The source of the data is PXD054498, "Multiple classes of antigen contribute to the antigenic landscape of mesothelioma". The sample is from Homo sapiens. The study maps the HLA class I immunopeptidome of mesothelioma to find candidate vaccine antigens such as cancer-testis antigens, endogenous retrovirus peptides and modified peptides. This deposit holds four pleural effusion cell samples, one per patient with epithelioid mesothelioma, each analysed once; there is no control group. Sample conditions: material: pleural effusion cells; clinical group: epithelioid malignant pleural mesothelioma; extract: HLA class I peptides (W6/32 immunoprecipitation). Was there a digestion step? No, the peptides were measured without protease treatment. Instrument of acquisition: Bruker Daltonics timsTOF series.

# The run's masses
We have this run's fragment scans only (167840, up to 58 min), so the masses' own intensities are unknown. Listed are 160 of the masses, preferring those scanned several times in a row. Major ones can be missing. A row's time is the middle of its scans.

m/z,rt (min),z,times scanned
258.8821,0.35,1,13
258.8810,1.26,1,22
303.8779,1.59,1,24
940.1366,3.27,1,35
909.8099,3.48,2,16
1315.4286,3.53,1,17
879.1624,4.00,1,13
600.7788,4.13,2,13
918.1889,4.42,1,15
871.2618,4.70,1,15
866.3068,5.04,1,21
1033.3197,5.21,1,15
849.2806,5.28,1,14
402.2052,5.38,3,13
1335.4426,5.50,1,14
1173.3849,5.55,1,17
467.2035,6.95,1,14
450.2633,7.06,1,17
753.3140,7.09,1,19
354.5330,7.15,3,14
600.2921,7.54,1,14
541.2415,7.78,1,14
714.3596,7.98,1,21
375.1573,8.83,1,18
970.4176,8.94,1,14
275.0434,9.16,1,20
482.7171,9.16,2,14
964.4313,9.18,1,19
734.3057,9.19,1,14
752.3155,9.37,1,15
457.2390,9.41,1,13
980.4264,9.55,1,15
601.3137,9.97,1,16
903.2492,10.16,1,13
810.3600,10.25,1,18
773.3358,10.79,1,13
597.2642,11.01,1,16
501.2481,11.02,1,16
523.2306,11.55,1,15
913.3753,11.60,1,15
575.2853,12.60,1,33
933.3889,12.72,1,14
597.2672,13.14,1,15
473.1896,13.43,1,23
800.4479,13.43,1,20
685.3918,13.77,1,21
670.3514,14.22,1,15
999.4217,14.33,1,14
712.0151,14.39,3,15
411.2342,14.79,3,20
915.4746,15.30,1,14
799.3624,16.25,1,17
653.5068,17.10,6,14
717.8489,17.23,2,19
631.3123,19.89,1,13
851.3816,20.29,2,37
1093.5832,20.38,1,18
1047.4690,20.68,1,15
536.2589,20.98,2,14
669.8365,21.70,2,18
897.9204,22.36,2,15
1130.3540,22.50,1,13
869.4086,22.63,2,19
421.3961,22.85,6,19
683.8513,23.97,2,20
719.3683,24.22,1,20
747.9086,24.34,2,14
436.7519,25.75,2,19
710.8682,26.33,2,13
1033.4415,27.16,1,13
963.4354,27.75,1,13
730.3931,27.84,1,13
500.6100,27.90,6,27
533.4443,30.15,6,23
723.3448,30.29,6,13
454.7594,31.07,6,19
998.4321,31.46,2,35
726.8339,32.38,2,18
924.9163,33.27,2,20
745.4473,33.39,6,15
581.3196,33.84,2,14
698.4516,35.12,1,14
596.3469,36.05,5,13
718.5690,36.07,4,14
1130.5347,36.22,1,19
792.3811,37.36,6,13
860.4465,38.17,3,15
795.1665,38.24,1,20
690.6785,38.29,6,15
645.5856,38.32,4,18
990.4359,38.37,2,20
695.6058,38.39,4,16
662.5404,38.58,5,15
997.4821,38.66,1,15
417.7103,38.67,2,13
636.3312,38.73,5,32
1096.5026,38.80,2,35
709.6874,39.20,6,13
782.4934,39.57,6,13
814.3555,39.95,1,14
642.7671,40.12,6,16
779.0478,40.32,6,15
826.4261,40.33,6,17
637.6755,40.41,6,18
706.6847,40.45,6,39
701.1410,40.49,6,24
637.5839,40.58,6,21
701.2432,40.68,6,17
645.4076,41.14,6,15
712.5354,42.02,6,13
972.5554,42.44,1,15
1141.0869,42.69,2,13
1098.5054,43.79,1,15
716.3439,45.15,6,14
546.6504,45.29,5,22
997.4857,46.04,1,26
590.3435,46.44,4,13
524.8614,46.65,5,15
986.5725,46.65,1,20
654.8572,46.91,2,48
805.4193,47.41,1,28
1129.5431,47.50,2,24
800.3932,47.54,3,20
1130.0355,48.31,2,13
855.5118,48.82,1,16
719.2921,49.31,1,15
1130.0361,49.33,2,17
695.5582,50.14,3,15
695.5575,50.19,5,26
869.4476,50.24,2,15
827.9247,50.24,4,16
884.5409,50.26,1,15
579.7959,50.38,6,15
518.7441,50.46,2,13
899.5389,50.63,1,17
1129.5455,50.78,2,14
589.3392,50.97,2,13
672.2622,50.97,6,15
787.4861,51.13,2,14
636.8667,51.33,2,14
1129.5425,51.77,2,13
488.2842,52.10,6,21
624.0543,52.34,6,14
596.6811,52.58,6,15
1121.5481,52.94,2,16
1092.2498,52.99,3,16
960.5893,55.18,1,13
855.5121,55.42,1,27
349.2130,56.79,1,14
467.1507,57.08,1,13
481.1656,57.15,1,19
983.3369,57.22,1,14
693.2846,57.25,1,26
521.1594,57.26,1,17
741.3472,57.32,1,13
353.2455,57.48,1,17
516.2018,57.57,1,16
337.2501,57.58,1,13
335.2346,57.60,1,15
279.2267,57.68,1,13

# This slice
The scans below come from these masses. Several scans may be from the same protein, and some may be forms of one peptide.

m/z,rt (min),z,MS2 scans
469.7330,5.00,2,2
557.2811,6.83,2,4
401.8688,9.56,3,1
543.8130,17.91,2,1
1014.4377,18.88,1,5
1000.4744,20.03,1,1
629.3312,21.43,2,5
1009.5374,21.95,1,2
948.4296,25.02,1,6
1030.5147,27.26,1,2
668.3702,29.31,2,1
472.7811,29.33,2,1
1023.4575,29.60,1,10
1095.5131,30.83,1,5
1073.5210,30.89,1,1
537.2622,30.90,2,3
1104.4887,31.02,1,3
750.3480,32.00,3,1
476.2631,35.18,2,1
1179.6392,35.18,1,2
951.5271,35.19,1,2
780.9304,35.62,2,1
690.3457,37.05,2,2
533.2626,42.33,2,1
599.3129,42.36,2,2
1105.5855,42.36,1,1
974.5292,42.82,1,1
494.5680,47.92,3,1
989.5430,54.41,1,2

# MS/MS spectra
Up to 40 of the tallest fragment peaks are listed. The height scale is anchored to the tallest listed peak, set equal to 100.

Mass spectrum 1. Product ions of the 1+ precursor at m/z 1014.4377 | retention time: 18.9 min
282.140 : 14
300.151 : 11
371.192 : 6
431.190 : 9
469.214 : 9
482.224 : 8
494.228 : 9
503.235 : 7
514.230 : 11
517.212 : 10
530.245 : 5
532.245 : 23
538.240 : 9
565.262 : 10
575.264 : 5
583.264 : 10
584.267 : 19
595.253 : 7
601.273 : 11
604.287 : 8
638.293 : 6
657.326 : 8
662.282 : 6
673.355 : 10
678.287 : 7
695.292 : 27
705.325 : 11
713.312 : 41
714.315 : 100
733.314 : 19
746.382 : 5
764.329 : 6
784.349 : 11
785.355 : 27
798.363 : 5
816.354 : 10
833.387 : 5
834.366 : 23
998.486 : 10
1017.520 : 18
Match: TEAPTTMTY
How sure: 0.99
From: V-set and immunoglobulin domain-containing protein 4 (VSIG4, Q9Y279)
Fragment annotation:
mz,ion
282.140,internal PTT-H2O
300.151,internal PTT
371.192,internal APTT
431.190,internal PTTM
482.224,b5-H2O
532.245,internal PTTMT
583.264,b6-H2O
601.273,b6
695.292,y6-H2O
713.312,y6
714.315,b7-H2O
784.349,y7
833.387,b8

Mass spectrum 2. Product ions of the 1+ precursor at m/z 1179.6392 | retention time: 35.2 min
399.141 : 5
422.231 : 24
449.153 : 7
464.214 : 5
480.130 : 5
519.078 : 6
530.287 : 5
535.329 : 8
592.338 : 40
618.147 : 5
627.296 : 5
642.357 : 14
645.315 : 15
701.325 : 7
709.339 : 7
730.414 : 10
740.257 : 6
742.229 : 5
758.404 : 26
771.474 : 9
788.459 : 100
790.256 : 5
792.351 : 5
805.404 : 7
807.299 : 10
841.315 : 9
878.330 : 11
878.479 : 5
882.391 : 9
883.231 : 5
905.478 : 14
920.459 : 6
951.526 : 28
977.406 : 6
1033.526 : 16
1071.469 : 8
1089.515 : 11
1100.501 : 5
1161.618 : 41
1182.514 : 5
Match: EVYPVGIFQK
How sure: 0.99
From: Mitotic spindle assembly checkpoint protein MAD2B (MAD2L2, Q9UI95)
Fragment annotation:
mz,ion
422.231,y3
535.329,y4
592.338,y5
627.296,b6-H2O
642.357,internal PVGIFQ
645.315,b6
730.414,a7
758.404,b7
788.459,y7
905.478,b8
951.526,y8
1033.526,b9
1161.618,p-H2O

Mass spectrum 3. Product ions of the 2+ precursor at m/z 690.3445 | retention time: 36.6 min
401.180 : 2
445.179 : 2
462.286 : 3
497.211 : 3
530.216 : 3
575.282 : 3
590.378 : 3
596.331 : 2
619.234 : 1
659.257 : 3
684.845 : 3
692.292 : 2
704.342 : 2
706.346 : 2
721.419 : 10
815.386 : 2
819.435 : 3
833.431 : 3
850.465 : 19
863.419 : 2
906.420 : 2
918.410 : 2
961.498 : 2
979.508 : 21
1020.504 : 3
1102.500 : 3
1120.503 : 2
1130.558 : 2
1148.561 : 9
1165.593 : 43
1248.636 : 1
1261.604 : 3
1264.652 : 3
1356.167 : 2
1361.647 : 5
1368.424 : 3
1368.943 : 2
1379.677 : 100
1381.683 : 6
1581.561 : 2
Match: DVWEEMKTTLK
How sure: 0.99
From: Spectrin beta chain, non-erythrocytic 1 (SPTBN1, Q01082)
Fragment annotation:
mz,ion
401.180,b3
462.286,y4
530.216,b4
590.378,y5
659.257,b5
721.419,y6
833.431,y7-NH3
850.465,y7
918.410,b7
961.498,y8-H2O
979.508,y8
1102.500,b9-H2O
1120.503,b9
1148.561,y9-NH3
1165.593,y9
1264.652,y10
1379.677,p

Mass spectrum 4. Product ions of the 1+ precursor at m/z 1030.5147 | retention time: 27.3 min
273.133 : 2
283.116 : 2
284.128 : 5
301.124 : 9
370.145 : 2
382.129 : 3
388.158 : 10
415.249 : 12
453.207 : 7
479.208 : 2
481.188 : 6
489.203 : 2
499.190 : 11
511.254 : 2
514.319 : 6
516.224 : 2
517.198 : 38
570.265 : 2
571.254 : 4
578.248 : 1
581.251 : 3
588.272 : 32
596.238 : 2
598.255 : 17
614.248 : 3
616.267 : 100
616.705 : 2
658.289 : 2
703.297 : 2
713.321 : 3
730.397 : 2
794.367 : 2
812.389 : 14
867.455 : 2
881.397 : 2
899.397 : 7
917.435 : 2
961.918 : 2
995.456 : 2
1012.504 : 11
Match: YHSEVPVSL
How sure: 0.99
From: Spectrin beta chain, non-erythrocytic 1 (SPTBN1, Q01082)
Fragment annotation:
mz,ion
273.133,a2
301.124,b2
388.158,b3
415.249,y4
453.207,internal HSEV
489.203,a4
499.190,b4-H2O
514.319,y5
517.198,b4
588.272,a5
598.255,b5-H2O
616.267,b5
713.321,b6
730.397,y7
794.367,b7-H2O
812.389,b7
867.455,y8
881.397,b8-H2O
1012.504,p-H2O

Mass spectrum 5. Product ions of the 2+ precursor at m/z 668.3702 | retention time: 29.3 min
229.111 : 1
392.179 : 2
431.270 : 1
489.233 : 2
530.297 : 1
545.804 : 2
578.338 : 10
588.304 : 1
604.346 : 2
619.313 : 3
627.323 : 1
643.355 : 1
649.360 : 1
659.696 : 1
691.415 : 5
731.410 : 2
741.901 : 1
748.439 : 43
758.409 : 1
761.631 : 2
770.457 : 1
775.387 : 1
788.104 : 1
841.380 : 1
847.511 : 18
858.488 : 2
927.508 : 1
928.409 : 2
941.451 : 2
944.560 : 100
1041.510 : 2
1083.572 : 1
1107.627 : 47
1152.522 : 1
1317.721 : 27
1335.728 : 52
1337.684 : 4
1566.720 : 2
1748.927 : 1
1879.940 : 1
Compared with scan 2, this peptide measures about 156.09 Da heavier. Shared peaks include that scan's b7. Moved by the same mass: scan 2's y3 to 578.338 (y4 here), y4 to 691.415 (y5 here), y5 to 748.439 (y6 here), y7 to 944.560 (y8 here), y8 to 1107.627 (y9 here).
Match: EVYPVGIFQKR
How sure: 0.99
From: Mitotic spindle assembly checkpoint protein MAD2B (MAD2L2, Q9UI95)
Fragment annotation:
mz,ion
392.179,b3
431.270,y3
489.233,b4
545.804,y9-NH3^2
578.338,y4
588.304,b5
691.415,y5
731.410,y6-NH3
748.439,y6
758.409,b7
847.511,y7
944.560,y8
1107.627,y9
1335.728,p

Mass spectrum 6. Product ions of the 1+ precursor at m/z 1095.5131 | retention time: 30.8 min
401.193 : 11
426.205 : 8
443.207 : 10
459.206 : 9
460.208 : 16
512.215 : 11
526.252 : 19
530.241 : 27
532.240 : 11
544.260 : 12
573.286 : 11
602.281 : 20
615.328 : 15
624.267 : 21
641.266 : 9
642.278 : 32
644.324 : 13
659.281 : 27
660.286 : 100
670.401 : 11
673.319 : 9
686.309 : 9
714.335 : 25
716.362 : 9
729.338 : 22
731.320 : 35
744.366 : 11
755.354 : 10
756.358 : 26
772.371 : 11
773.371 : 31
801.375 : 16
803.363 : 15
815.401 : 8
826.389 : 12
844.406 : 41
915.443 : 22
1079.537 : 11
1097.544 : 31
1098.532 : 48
Match: EAIETDIAAY
How sure: 0.90
From: Spectrin beta chain, non-erythrocytic 1 (SPTBN1, Q01082)
Fragment annotation:
mz,ion
443.207,b4
526.252,b5-H2O
544.260,b5
641.266,b6-H2O
659.281,b6
772.371,b7

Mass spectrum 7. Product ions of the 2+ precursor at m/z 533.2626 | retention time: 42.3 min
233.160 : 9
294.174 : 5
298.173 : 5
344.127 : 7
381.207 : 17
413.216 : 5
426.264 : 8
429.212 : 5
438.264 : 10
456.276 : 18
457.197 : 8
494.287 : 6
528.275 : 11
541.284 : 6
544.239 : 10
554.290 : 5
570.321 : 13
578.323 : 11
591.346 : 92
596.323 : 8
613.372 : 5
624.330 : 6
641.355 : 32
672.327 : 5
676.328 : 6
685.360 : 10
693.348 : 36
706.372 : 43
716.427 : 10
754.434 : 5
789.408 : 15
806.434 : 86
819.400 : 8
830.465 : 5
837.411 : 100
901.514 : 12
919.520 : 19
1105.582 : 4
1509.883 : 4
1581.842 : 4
Match: DIMDPISKF
How sure: 0.99
From: Serine/threonine-protein phosphatase 4 regulatory subunit 3A (PPP4R3A, Q6IN85)
Fragment annotation:
mz,ion
294.174,y2
298.173,internal PIS
344.127,internal MDP
381.207,y3
426.264,internal PISK
494.287,y4
591.346,y5
706.372,y6
819.400,y7-H2O
837.411,y7

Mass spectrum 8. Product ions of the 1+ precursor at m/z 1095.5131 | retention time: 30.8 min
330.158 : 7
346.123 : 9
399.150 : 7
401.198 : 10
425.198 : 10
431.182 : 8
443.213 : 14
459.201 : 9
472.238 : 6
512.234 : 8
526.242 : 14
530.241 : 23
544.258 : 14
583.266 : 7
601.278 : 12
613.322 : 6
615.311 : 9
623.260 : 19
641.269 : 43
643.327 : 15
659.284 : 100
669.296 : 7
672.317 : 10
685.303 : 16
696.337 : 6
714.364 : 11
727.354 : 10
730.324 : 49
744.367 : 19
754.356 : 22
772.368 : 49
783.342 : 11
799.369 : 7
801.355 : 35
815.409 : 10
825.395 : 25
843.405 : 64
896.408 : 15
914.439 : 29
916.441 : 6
The same precursor as scan 6 and at about the same time. The peaks in common include that scan's b4, b5, b6 and b7.
Match: EAIETDIAAY
How sure: 0.99
From: Spectrin beta chain, non-erythrocytic 1 (SPTBN1, Q01082)
Fragment annotation:
mz,ion
346.123,internal ETD
401.198,internal TDIA
443.213,b4
459.201,internal IETD
526.242,b5-H2O
544.258,b5
641.269,b6-H2O
659.284,b6
744.367,a7
754.356,b7-H2O
772.368,b7
815.409,a8
825.395,b8-H2O
843.405,b8
914.439,b9

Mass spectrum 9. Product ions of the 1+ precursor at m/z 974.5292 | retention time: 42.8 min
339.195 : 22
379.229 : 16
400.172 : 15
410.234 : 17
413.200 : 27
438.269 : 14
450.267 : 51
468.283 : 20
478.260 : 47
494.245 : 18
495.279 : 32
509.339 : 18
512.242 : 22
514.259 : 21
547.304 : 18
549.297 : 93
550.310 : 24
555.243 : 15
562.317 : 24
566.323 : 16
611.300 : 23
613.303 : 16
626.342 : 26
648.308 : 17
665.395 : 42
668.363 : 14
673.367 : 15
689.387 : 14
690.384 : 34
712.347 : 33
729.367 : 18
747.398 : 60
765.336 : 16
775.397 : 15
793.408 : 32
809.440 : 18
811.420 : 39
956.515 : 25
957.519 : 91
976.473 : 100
Match: QVGPIAVGSF
How sure: 0.99
From: Protein wntless homolog (WLS, Q5T9L3)
Fragment annotation:
mz,ion
339.195,internal GPIA
438.269,internal PIAVG
478.260,b5-NH3
495.279,b5
549.297,b6-NH3
550.310,b6-NH3 isotope
566.323,b6
665.395,b7
690.384,y7
729.367,y8-H2O
747.398,y8
809.440,b9
956.515,p-H2O
957.519,p-NH3

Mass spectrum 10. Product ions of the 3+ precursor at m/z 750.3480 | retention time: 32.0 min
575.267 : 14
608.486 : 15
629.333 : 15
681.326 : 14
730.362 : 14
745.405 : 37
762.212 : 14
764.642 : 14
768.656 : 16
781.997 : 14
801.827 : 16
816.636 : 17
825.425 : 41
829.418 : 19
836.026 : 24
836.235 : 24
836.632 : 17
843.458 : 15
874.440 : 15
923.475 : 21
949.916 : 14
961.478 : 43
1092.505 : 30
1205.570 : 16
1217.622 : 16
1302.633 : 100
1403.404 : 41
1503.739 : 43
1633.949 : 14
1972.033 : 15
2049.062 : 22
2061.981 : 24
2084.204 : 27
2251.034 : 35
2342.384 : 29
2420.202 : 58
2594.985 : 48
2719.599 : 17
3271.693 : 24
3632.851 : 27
Match: none found

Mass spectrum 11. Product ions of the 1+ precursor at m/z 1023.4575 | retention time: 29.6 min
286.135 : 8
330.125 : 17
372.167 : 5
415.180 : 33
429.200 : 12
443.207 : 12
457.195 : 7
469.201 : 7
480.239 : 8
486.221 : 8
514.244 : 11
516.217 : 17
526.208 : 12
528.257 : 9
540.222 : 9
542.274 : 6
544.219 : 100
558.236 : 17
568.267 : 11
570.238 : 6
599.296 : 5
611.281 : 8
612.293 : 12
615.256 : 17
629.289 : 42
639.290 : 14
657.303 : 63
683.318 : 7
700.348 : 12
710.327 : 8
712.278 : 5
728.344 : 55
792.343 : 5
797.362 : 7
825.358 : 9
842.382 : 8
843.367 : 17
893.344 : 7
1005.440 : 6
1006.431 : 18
Match: DVAEEIANY
How sure: 0.99
From: Spectrin beta chain, non-erythrocytic 1 (SPTBN1, Q01082)
Fragment annotation:
mz,ion
286.135,b3
330.125,internal AEE
372.167,internal EEI
415.180,b4
429.200,internal VAEE
443.207,internal AEEI
480.239,y4
526.208,b5-H2O
544.219,b5
639.290,b6-H2O
657.303,b6
700.348,a7
710.327,b7-H2O
728.344,b7
792.343,y7-NH3
825.358,b8-NH3
842.382,b8
1005.440,p-H2O
1006.431,p-NH3

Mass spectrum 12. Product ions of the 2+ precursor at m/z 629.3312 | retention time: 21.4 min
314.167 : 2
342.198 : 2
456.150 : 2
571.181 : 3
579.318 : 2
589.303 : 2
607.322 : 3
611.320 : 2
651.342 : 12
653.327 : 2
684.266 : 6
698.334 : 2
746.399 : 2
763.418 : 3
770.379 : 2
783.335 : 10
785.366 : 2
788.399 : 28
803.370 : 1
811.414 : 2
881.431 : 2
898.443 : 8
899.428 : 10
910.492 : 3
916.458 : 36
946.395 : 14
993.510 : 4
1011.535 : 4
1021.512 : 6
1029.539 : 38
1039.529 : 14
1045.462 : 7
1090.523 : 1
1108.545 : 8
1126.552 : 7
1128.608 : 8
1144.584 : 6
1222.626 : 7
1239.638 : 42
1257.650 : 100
Match: EVIQHRFESL
How sure: 0.99
From: Spectrin beta chain, non-erythrocytic 1 (SPTBN1, Q01082)
Fragment annotation:
mz,ion
342.198,b3
579.318,a5
589.303,b5-H2O
607.322,b5
651.342,y5
746.399,b6-NH3
763.418,b6
770.379,y6-H2O
788.399,y6
898.443,y7-H2O
899.428,y7-NH3
910.492,b7
916.458,y7
1011.535,y8-H2O
1021.512,b8-H2O
1029.539,y8
1039.529,b8
1108.545,b9-H2O
1126.552,b9
1128.608,y9
1257.650,p

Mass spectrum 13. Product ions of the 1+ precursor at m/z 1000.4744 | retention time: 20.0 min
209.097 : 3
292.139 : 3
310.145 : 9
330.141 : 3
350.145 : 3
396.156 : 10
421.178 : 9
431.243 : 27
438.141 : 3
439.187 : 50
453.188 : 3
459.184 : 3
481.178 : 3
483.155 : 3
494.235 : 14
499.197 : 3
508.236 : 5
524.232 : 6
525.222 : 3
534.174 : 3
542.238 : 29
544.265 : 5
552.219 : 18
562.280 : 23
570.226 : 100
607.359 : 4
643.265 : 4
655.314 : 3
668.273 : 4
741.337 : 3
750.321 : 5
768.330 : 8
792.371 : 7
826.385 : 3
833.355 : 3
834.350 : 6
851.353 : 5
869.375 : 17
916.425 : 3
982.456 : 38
Match: AHTEMPTTL
How sure: 0.99
From: Spectrin beta chain, non-erythrocytic 1 (SPTBN1, Q01082)
Fragment annotation:
mz,ion
209.097,b2
310.145,b3
330.141,internal MPT
421.178,b4-H2O
431.243,y4
439.187,b4
459.184,internal TEMP
499.197,internal HTEM
542.238,a5
544.265,y5-H2O
552.219,b5-H2O
562.280,y5
570.226,b5
750.321,b7-H2O
768.330,b7
792.371,y7
851.353,b8-H2O
869.375,b8
982.456,p-H2O

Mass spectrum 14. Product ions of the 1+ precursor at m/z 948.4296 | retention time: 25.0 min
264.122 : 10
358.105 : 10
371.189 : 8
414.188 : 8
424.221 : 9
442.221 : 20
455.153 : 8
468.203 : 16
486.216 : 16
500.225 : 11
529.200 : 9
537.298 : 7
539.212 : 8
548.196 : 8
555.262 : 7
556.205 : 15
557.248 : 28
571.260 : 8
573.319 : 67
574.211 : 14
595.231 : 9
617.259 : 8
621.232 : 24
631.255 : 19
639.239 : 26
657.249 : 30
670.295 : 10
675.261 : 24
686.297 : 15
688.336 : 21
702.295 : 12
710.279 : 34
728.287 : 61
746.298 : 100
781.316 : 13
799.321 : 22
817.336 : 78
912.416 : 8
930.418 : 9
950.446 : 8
Match: EMDPTTAAL
How sure: 0.99
From: Histone acetyltransferase KAT8 (KAT8, Q9H7Z6)
Fragment annotation:
mz,ion
371.189,internal PTTA
442.221,internal PTTAA
455.153,b4-H2O
556.205,b5-H2O
573.319,y6
574.211,b5
657.249,b6-H2O
675.261,b6
688.336,y7
728.287,b7-H2O
746.298,b7
799.321,b8-H2O
817.336,b8
930.418,p-H2O

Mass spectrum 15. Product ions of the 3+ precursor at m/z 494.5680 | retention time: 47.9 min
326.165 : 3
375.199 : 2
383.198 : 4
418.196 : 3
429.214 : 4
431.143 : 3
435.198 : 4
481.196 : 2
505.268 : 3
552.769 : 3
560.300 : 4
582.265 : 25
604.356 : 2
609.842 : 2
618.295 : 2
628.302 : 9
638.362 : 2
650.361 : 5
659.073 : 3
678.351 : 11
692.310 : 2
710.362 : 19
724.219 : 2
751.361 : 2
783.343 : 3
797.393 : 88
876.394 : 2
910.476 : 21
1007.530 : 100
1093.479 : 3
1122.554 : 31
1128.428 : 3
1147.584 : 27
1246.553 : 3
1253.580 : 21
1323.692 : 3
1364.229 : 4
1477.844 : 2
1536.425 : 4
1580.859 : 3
Relative to scan 7, this peptide measures about 416.17 Da heavier. Moved by the same mass: that scan's y2 to 710.362 (y5 here), y3 to 797.393 (y6 here), y4 to 910.476 (y7 here), y5 to 1007.530 (y8 here), y6 to 1122.554 (y9 here).
Match: DIMDPISKFMER
How sure: 0.99
From: Serine/threonine-protein phosphatase 4 regulatory subunit 3A (PPP4R3A, Q6IN85)
Fragment annotation:
mz,ion
326.165,internal DPI
435.198,y3
552.769,y9-H2O^2
582.265,y4
618.295,y10-H2O^2
710.362,y5
797.393,y6
910.476,y7
1007.530,y8
1122.554,y9
1253.580,y10

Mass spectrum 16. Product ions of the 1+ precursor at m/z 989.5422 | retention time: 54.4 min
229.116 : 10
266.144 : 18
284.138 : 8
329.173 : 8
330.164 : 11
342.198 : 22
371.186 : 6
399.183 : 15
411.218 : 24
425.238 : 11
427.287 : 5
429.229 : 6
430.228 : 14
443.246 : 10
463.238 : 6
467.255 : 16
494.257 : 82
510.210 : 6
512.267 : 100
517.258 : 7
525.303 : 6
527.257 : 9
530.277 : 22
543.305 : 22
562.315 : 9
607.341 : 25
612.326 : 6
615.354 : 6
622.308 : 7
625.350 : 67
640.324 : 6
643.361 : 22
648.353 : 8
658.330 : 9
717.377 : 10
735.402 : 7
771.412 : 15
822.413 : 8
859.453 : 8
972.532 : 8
Match: DIISTLQSL
How sure: 0.99
From: Histone acetyltransferase KAT8 (KAT8, Q9H7Z6)
Fragment annotation:
mz,ion
229.116,b2
329.173,y3-H2O
342.198,b3
411.218,b4-H2O
429.229,b4
430.228,internal STLQ
443.246,y4-NH3
512.267,b5-H2O
530.277,b5
543.305,y5-H2O
625.350,b6-H2O
643.361,b6
648.353,y6
771.412,b7

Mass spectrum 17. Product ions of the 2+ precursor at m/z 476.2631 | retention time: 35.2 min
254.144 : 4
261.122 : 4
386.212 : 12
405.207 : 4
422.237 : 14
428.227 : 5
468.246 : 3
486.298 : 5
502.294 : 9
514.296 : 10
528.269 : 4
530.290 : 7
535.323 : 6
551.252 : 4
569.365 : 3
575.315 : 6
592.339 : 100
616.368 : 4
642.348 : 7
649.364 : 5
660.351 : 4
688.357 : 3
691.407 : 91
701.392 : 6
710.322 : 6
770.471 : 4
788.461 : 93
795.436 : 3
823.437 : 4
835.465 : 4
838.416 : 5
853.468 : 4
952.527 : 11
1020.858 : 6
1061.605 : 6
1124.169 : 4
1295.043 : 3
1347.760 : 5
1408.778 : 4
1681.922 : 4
Against scan 2, the neutral mass is about 228.12 Da lighter. Recurring here: that scan's y3, y4, y5 and y7. Moved by the same mass: that scan's b7 to 530.290 (b5 here).
Match: YPVGIFQK
How sure: 0.99
From: Mitotic spindle assembly checkpoint protein MAD2B (MAD2L2, Q9UI95)
Fragment annotation:
mz,ion
254.144,internal PVG
261.122,b2
405.207,y3-NH3
422.237,y3
502.294,a5
514.296,internal PVGIF
530.290,b5
535.323,y4
575.315,y5-NH3
592.339,y5
642.348,internal PVGIFQ
691.407,y6
788.461,y7

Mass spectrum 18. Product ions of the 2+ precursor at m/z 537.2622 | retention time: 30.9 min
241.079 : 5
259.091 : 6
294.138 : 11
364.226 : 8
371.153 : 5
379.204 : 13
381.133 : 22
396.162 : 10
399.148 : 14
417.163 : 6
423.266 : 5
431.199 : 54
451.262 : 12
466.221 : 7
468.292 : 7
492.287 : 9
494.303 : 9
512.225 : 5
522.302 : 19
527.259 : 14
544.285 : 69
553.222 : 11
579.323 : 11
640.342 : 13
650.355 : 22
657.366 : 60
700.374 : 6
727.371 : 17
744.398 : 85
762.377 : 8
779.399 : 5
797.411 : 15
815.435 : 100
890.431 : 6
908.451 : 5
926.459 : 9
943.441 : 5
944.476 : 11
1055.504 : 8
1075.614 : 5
Match: EEASLLHQF
How sure: 0.99
From: Spectrin beta chain, non-erythrocytic 1 (SPTBN1, Q01082)
Fragment annotation:
mz,ion
241.079,b2-H2O
259.091,b2
294.138,y2
364.226,internal LLH
379.204,internal LHQ
399.148,b4-H2O
417.163,b4
431.199,y3
451.262,internal SLLH
492.287,internal LLHQ
512.225,b5-H2O
527.259,y4-NH3
544.285,y4
640.342,y5-NH3
657.366,y5
727.371,y6-NH3
744.398,y6
762.377,b7-H2O
815.435,y7
890.431,b8-H2O
908.451,b8
926.459,y8-H2O
944.476,y8

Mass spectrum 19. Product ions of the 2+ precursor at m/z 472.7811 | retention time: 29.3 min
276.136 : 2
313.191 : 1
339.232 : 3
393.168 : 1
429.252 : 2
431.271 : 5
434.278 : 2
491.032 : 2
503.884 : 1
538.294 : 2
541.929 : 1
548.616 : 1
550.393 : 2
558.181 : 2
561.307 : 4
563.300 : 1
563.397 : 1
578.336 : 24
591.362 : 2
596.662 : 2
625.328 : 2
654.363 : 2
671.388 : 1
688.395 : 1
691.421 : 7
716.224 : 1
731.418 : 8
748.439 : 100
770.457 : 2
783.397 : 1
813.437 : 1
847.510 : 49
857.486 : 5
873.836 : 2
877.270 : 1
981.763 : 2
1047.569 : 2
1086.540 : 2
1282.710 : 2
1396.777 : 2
Relative to scan 5, this peptide measures about 391.18 Da lighter. Shared peaks include that scan's y3, y4, y5, y6 and y7.
Match: PVGIFQKR
How sure: 0.99
From: Mitotic spindle assembly checkpoint protein MAD2B (MAD2L2, Q9UI95)
Fragment annotation:
mz,ion
276.136,internal FQ
431.271,y3
561.307,y4-NH3
578.336,y4
625.328,b6-NH3
691.421,y5
731.418,y6-NH3
748.439,y6
770.457,b7
847.510,y7

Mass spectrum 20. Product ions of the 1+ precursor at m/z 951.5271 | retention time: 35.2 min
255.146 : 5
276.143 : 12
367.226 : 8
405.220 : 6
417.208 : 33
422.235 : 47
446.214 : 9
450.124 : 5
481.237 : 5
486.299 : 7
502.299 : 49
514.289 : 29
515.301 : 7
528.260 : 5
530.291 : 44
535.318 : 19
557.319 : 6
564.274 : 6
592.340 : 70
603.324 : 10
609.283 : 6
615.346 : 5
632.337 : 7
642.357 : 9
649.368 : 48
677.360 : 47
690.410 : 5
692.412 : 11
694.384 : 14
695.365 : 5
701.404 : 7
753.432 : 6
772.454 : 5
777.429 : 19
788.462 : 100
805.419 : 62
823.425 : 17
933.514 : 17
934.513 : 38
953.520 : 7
Same neutral mass as scan 17, at another charge and at about the same time. Shared peaks include that scan's b5, y3, y4, y5 and y7.
Match: YPVGIFQK
How sure: 0.99
From: Mitotic spindle assembly checkpoint protein MAD2B (MAD2L2, Q9UI95)
Fragment annotation:
mz,ion
367.226,internal PVGI
417.208,b4
422.235,y3
502.299,a5
530.291,b5
535.318,y4
592.340,y5
642.357,internal PVGIFQ
649.368,a6
677.360,b6
777.429,a7
788.462,y7
805.419,b7
933.514,p-H2O

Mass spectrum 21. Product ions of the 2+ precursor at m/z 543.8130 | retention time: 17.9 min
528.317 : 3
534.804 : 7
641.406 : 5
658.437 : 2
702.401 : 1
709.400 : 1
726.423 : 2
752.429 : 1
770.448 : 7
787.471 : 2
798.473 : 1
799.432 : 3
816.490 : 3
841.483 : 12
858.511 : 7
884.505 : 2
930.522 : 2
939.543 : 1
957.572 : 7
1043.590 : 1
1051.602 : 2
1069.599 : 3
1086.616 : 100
Match: EVAELTRLR
How sure: 0.99
From: Spectrin beta chain, non-erythrocytic 1 (SPTBN1, Q01082)
Fragment annotation:
mz,ion
528.317,y4-NH3
534.804,p-H2O^2
641.406,y5-NH3
658.437,y5
770.448,y6-NH3
787.471,y6
799.432,b7
841.483,y7-NH3
858.511,y7
939.543,y8-H2O
957.572,y8
1086.616,p

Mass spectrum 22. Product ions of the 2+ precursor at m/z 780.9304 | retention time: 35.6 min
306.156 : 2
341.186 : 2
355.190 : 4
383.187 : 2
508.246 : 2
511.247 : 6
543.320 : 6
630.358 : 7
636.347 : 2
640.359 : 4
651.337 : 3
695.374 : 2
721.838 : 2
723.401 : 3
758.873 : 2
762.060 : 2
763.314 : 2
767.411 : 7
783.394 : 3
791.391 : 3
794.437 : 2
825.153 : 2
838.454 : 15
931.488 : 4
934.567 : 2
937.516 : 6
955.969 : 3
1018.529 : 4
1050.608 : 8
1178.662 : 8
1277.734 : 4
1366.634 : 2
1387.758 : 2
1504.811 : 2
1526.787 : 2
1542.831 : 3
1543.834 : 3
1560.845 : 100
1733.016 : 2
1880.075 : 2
Match: not identified

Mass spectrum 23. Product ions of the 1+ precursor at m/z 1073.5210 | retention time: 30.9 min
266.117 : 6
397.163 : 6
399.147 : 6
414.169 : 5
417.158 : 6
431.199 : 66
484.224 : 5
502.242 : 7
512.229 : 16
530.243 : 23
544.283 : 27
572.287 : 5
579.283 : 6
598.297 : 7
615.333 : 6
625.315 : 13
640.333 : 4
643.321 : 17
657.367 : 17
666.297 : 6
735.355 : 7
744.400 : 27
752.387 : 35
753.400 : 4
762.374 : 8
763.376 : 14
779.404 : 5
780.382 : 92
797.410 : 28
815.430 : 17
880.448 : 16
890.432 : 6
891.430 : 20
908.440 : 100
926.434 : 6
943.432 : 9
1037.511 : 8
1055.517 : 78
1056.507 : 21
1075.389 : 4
Same neutral mass as scan 18, at another charge and at about the same time. Shared peaks include that scan's b4, b8, y3, y4, y5, y6 and y7.
Match: EEASLLHQF
How sure: 0.99
From: Spectrin beta chain, non-erythrocytic 1 (SPTBN1, Q01082)
Fragment annotation:
mz,ion
399.147,b4-H2O
417.158,b4
431.199,y3
502.242,a5
512.229,b5-H2O
530.243,b5
544.283,y4
615.333,a6
625.315,b6-H2O
640.333,y5-NH3
643.321,b6
657.367,y5
744.400,y6
752.387,a7
753.400,a7 isotope
762.374,b7-H2O
780.382,b7
815.430,y7
880.448,a8
890.432,b8-H2O
908.440,b8
1055.517,p-H2O
1056.507,p-H2O isotope

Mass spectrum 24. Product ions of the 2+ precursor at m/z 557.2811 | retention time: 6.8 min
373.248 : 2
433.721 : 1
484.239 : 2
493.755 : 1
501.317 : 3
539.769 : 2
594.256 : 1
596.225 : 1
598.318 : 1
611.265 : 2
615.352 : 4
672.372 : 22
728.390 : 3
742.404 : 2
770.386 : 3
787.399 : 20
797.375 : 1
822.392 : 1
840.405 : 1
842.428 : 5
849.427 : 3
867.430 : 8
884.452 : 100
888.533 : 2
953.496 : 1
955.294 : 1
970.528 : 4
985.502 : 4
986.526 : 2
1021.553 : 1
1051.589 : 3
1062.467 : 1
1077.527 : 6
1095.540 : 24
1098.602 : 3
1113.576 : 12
Match: QTPDGNQVVR
How sure: 0.99
From: V-set and immunoglobulin domain-containing protein 4 (VSIG4, Q9Y279)
Fragment annotation:
mz,ion
373.248,y3
433.721,y8-H2O^2
484.239,y9-H2O^2
501.317,y4
596.225,b6-NH3
598.318,y5-NH3
611.265,internal PDGNQV
615.352,y5
672.372,y6
770.386,y7-NH3
787.399,y7
867.430,y8-NH3
884.452,y8
985.502,y9

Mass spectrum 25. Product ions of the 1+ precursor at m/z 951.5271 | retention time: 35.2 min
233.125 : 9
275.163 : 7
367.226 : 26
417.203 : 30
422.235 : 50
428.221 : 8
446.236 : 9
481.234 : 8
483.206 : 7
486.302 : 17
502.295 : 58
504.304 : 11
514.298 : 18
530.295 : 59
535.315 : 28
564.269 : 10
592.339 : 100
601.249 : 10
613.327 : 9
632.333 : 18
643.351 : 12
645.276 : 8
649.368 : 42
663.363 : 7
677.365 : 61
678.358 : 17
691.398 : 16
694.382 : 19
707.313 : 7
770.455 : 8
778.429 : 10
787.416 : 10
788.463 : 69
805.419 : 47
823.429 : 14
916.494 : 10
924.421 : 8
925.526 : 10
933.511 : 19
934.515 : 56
Same precursor as scan 20 and at about the same time. The peaks in common include that scan's b4, b5, b6, b7, y3, y4, y5 and y7.
Match: YPVGIFQK
How sure: 0.99
From: Mitotic spindle assembly checkpoint protein MAD2B (MAD2L2, Q9UI95)
Fragment annotation:
mz,ion
233.125,a2
275.163,y2
367.226,internal PVGI
417.203,b4
422.235,y3
446.236,internal GIFQ
502.295,a5
514.298,internal PVGIF
530.295,b5
535.315,y4
592.339,y5
649.368,a6
677.365,b6
678.358,b6 isotope
691.398,y6
787.416,b7-H2O
788.463,y7
805.419,b7
933.511,p-H2O
934.515,p-NH3

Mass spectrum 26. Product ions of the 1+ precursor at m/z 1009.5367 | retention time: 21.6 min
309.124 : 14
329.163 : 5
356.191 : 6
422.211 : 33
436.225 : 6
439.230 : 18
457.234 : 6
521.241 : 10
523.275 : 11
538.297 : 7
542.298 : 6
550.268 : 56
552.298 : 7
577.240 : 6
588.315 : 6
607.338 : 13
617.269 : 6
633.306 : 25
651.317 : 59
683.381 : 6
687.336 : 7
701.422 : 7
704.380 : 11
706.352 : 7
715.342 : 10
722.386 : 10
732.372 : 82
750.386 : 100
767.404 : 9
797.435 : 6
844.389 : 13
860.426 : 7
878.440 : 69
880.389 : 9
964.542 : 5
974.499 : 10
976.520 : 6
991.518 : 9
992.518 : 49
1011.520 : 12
Match: GHNLQTVQL
How sure: 0.99
From: Spectrin beta chain, non-erythrocytic 1 (SPTBN1, Q01082)
Fragment annotation:
mz,ion
309.124,b3
356.191,internal NLQ
422.211,b4
457.234,internal NLQT
550.268,b5
633.306,b6-H2O
651.317,b6
701.422,y6
722.386,a7
732.372,b7-H2O
750.386,b7
797.435,y7-H2O
860.426,b8-H2O
878.440,b8
991.518,p-H2O
992.518,p-NH3

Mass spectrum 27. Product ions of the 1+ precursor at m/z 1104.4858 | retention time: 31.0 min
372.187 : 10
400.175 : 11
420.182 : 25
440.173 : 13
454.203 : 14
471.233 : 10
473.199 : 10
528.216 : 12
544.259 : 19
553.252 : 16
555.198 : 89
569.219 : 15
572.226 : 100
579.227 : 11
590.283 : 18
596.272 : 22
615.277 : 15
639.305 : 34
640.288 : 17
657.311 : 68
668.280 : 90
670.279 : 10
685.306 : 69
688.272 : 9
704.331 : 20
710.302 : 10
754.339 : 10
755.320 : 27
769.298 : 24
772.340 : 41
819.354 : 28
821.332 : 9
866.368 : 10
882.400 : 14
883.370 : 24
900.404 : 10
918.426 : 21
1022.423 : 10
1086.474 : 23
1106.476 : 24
Match: DAVDNGISQW
How sure: 0.99
From: MYG1 exonuclease (MYG1, Q9HB07)
Fragment annotation:
mz,ion
372.187,internal NGIS
400.175,internal AVDN
420.182,y3
555.198,b6-NH3
572.226,b6
590.283,y5
657.311,a7
668.280,b7-NH3
685.306,b7
704.331,y6
754.339,b8-H2O
755.320,b8-NH3
772.340,b8
819.354,y7
882.400,b9-H2O
883.370,b9-NH3
900.404,b9
918.426,y8
1086.474,p-H2O

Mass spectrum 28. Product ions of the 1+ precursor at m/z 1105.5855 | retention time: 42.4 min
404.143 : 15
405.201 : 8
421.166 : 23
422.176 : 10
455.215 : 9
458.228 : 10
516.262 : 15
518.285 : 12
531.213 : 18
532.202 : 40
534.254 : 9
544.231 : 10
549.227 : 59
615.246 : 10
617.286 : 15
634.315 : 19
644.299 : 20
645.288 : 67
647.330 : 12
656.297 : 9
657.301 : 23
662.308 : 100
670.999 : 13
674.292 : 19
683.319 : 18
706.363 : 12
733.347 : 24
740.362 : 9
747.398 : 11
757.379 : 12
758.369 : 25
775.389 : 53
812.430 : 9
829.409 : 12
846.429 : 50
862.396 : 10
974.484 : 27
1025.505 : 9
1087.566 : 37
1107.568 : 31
Match: QEYQIIAQI
How sure: 0.99
From: V-set and immunoglobulin domain-containing protein 4 (VSIG4, Q9Y279)
Fragment annotation:
mz,ion
421.166,b3
422.176,b3 isotope
518.285,internal YQII
531.213,b4-H2O
532.202,b4-NH3
534.254,internal EYQI
549.227,b4
634.315,a5
644.299,b5-H2O
645.288,b5-NH3
662.308,b5
747.398,a6
757.379,b6-H2O
758.369,b6-NH3
775.389,b6
829.409,b7-NH3
846.429,b7
974.484,b8
1087.566,p-H2O

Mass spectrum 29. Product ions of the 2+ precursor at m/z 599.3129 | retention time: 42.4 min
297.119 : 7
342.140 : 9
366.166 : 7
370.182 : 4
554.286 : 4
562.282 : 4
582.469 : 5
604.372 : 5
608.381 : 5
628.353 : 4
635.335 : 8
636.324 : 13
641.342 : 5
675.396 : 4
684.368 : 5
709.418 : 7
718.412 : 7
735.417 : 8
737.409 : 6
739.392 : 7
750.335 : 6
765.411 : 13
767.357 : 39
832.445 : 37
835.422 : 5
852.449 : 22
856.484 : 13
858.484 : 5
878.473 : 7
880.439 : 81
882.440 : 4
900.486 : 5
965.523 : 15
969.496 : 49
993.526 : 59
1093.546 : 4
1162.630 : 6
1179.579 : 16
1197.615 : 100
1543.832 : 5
Match: DLHNRMLLW
How sure: 0.99
From: Poly [ADP-ribose] polymerase 2 (PARP2, Q9UGN5)
Fragment annotation:
mz,ion
366.166,b3
636.324,b5
718.412,y5
750.335,b6-NH3
767.357,b6
832.445,y6
852.449,a7
880.439,b7
965.523,a8
969.496,y7
993.526,b8
1197.615,p

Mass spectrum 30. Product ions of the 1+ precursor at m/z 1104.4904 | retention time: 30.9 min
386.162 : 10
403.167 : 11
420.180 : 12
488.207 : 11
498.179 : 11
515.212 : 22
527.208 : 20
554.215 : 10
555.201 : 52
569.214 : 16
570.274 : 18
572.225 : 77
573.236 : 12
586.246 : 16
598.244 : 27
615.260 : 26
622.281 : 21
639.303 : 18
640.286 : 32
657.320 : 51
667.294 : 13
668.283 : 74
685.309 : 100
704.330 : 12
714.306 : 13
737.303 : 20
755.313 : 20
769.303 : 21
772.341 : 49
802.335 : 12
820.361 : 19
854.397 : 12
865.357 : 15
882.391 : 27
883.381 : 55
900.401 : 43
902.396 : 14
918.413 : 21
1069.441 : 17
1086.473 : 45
The same precursor as scan 27 and at about the same time. Recurring here: that scan's b6, b7, b8, b9, y3, y6 and y8.
Match: DAVDNGISQW
How sure: 0.99
From: MYG1 exonuclease (MYG1, Q9HB07)
Fragment annotation:
mz,ion
386.162,internal VDNG
420.180,y3
498.179,b5-NH3
515.212,b5
554.215,b6-H2O
555.201,b6-NH3
572.225,b6
573.236,b6 isotope
657.320,a7
667.294,b7-H2O
668.283,b7-NH3
685.309,b7
704.330,y6
755.313,b8-NH3
772.341,b8
802.335,y7-NH3
882.391,b9-H2O
883.381,b9-NH3
900.401,b9
918.413,y8
1086.473,p-H2O

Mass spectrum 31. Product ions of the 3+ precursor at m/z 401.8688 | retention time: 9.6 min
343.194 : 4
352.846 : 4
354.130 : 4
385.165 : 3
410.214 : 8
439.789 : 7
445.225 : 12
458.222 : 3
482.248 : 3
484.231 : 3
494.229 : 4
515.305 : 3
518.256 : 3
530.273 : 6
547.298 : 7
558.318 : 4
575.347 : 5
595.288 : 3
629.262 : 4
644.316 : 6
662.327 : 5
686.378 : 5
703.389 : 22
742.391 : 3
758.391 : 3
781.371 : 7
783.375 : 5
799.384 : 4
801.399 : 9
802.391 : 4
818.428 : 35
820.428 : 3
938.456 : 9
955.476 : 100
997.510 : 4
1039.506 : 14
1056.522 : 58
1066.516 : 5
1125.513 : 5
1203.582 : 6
Match: FTHDQIMRR
How sure: 0.99
From: Akirin-1 (AKIRIN1, Q9H9L7) (or a close relative)
Fragment annotation:
mz,ion
352.846,y8^3
445.225,y3-NH3
494.229,internal HDQI
558.318,y4-NH3
575.347,y4
629.262,b5
686.378,y5-NH3
703.389,y5
801.399,y6-NH3
802.391,y6-NH3 isotope
818.428,y6
938.456,y7-NH3
955.476,y7
1039.506,y8-NH3
1056.522,y8
1203.582,p

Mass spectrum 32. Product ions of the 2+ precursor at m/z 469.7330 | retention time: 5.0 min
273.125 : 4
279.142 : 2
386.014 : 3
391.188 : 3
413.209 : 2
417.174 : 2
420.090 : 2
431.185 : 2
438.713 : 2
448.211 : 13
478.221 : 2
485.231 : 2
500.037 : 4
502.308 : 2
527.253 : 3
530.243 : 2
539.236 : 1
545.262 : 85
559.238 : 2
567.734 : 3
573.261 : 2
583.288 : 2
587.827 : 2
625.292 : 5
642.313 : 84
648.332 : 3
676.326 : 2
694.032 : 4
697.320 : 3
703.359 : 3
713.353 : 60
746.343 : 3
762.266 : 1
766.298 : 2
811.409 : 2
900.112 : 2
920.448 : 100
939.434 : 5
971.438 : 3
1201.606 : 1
Match: QPAPPGSER
How sure: 0.98
From: Akirin-1 (AKIRIN1, Q9H9L7)
Fragment annotation:
mz,ion
279.142,b3-H2O
391.188,y3
431.185,y4-NH3
448.211,y4
527.253,y5-H2O
545.262,y5
625.292,y6-NH3
642.313,y6
713.353,y7
746.343,b8-H2O

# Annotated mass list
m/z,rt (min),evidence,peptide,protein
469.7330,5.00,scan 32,QPAPPGSER,AKIRIN1
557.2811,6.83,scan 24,QTPDGNQVVR,VSIG4
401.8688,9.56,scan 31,FTHDQIMRR,AKIRIN1 (or a close relative)
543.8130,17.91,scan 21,EVAELTRLR,SPTBN1
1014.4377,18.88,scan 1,TEAPTTMTY,VSIG4
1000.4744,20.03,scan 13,AHTEMPTTL,SPTBN1
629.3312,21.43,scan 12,EVIQHRFESL,SPTBN1
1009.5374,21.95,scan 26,GHNLQTVQL,SPTBN1
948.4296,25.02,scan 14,EMDPTTAAL,KAT8
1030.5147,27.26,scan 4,YHSEVPVSL,SPTBN1
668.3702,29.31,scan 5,EVYPVGIFQKR,MAD2L2
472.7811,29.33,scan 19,PVGIFQKR,MAD2L2
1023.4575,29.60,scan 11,DVAEEIANY,SPTBN1
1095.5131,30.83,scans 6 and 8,EAIETDIAAY,SPTBN1
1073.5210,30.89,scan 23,EEASLLHQF,SPTBN1
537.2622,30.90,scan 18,EEASLLHQF,SPTBN1
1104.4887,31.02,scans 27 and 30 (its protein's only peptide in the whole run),DAVDNGISQW,MYG1 (rests on one peptide)
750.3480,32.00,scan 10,not assigned,-
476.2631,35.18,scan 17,YPVGIFQK,MAD2L2
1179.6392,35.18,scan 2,EVYPVGIFQK,MAD2L2
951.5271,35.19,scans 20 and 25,YPVGIFQK,MAD2L2
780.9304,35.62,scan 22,not assigned,-
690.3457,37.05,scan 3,DVWEEMKTTLK,SPTBN1
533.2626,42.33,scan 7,DIMDPISKF,PPP4R3A
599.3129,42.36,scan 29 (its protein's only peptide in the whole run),DLHNRMLLW,PARP2 (rests on one peptide)
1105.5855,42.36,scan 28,QEYQIIAQI,VSIG4
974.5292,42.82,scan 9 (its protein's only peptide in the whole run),QVGPIAVGSF,WLS (rests on one peptide)
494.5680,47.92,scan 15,DIMDPISKFMER,PPP4R3A
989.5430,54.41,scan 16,DIISTLQSL,KAT8

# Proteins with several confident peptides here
- Scans 1, 24 and 28: 3 peptides of V-set and immunoglobulin domain-containing protein 4 (VSIG4, Q9Y279). These scans cover residues 118-127, 241-249 and 365-373 of its 399 residues.
- Scans 2, 5, 17, 19, 20 and 25: 4 peptides of Mitotic spindle assembly checkpoint protein MAD2B (MAD2L2, Q9UI95). These scans cover residues 35-45 of its 211 residues.
- Scans 3, 4, 6, 8, 11, 12, 13, 18, 21, 23 and 26: 9 peptides of Spectrin beta chain, non-erythrocytic 1 (SPTBN1, Q01082). These scans cover residues 465-474, 741-749, 788-796, 833-841, 885-894, 1042-1052, 1193-1201, 1514-1522 and 2249-2257 of its 2364 residues.
- Scans 7 and 15: 2 peptides of Serine/threonine-protein phosphatase 4 regulatory subunit 3A (PPP4R3A, Q6IN85). These scans cover residues 708-719 of its 833 residues.
- Scans 14 and 16: 2 peptides of Histone acetyltransferase KAT8 (KAT8, Q9H7Z6). These scans cover residues 158-166 and 395-403 of its 458 residues.
- Scans 31 and 32: 2 peptides of Akirin-1 (AKIRIN1, Q9H9L7). These scans cover residues 60-68 and 174-182 of its 192 residues. 1 of the peptides could also come from a close relative.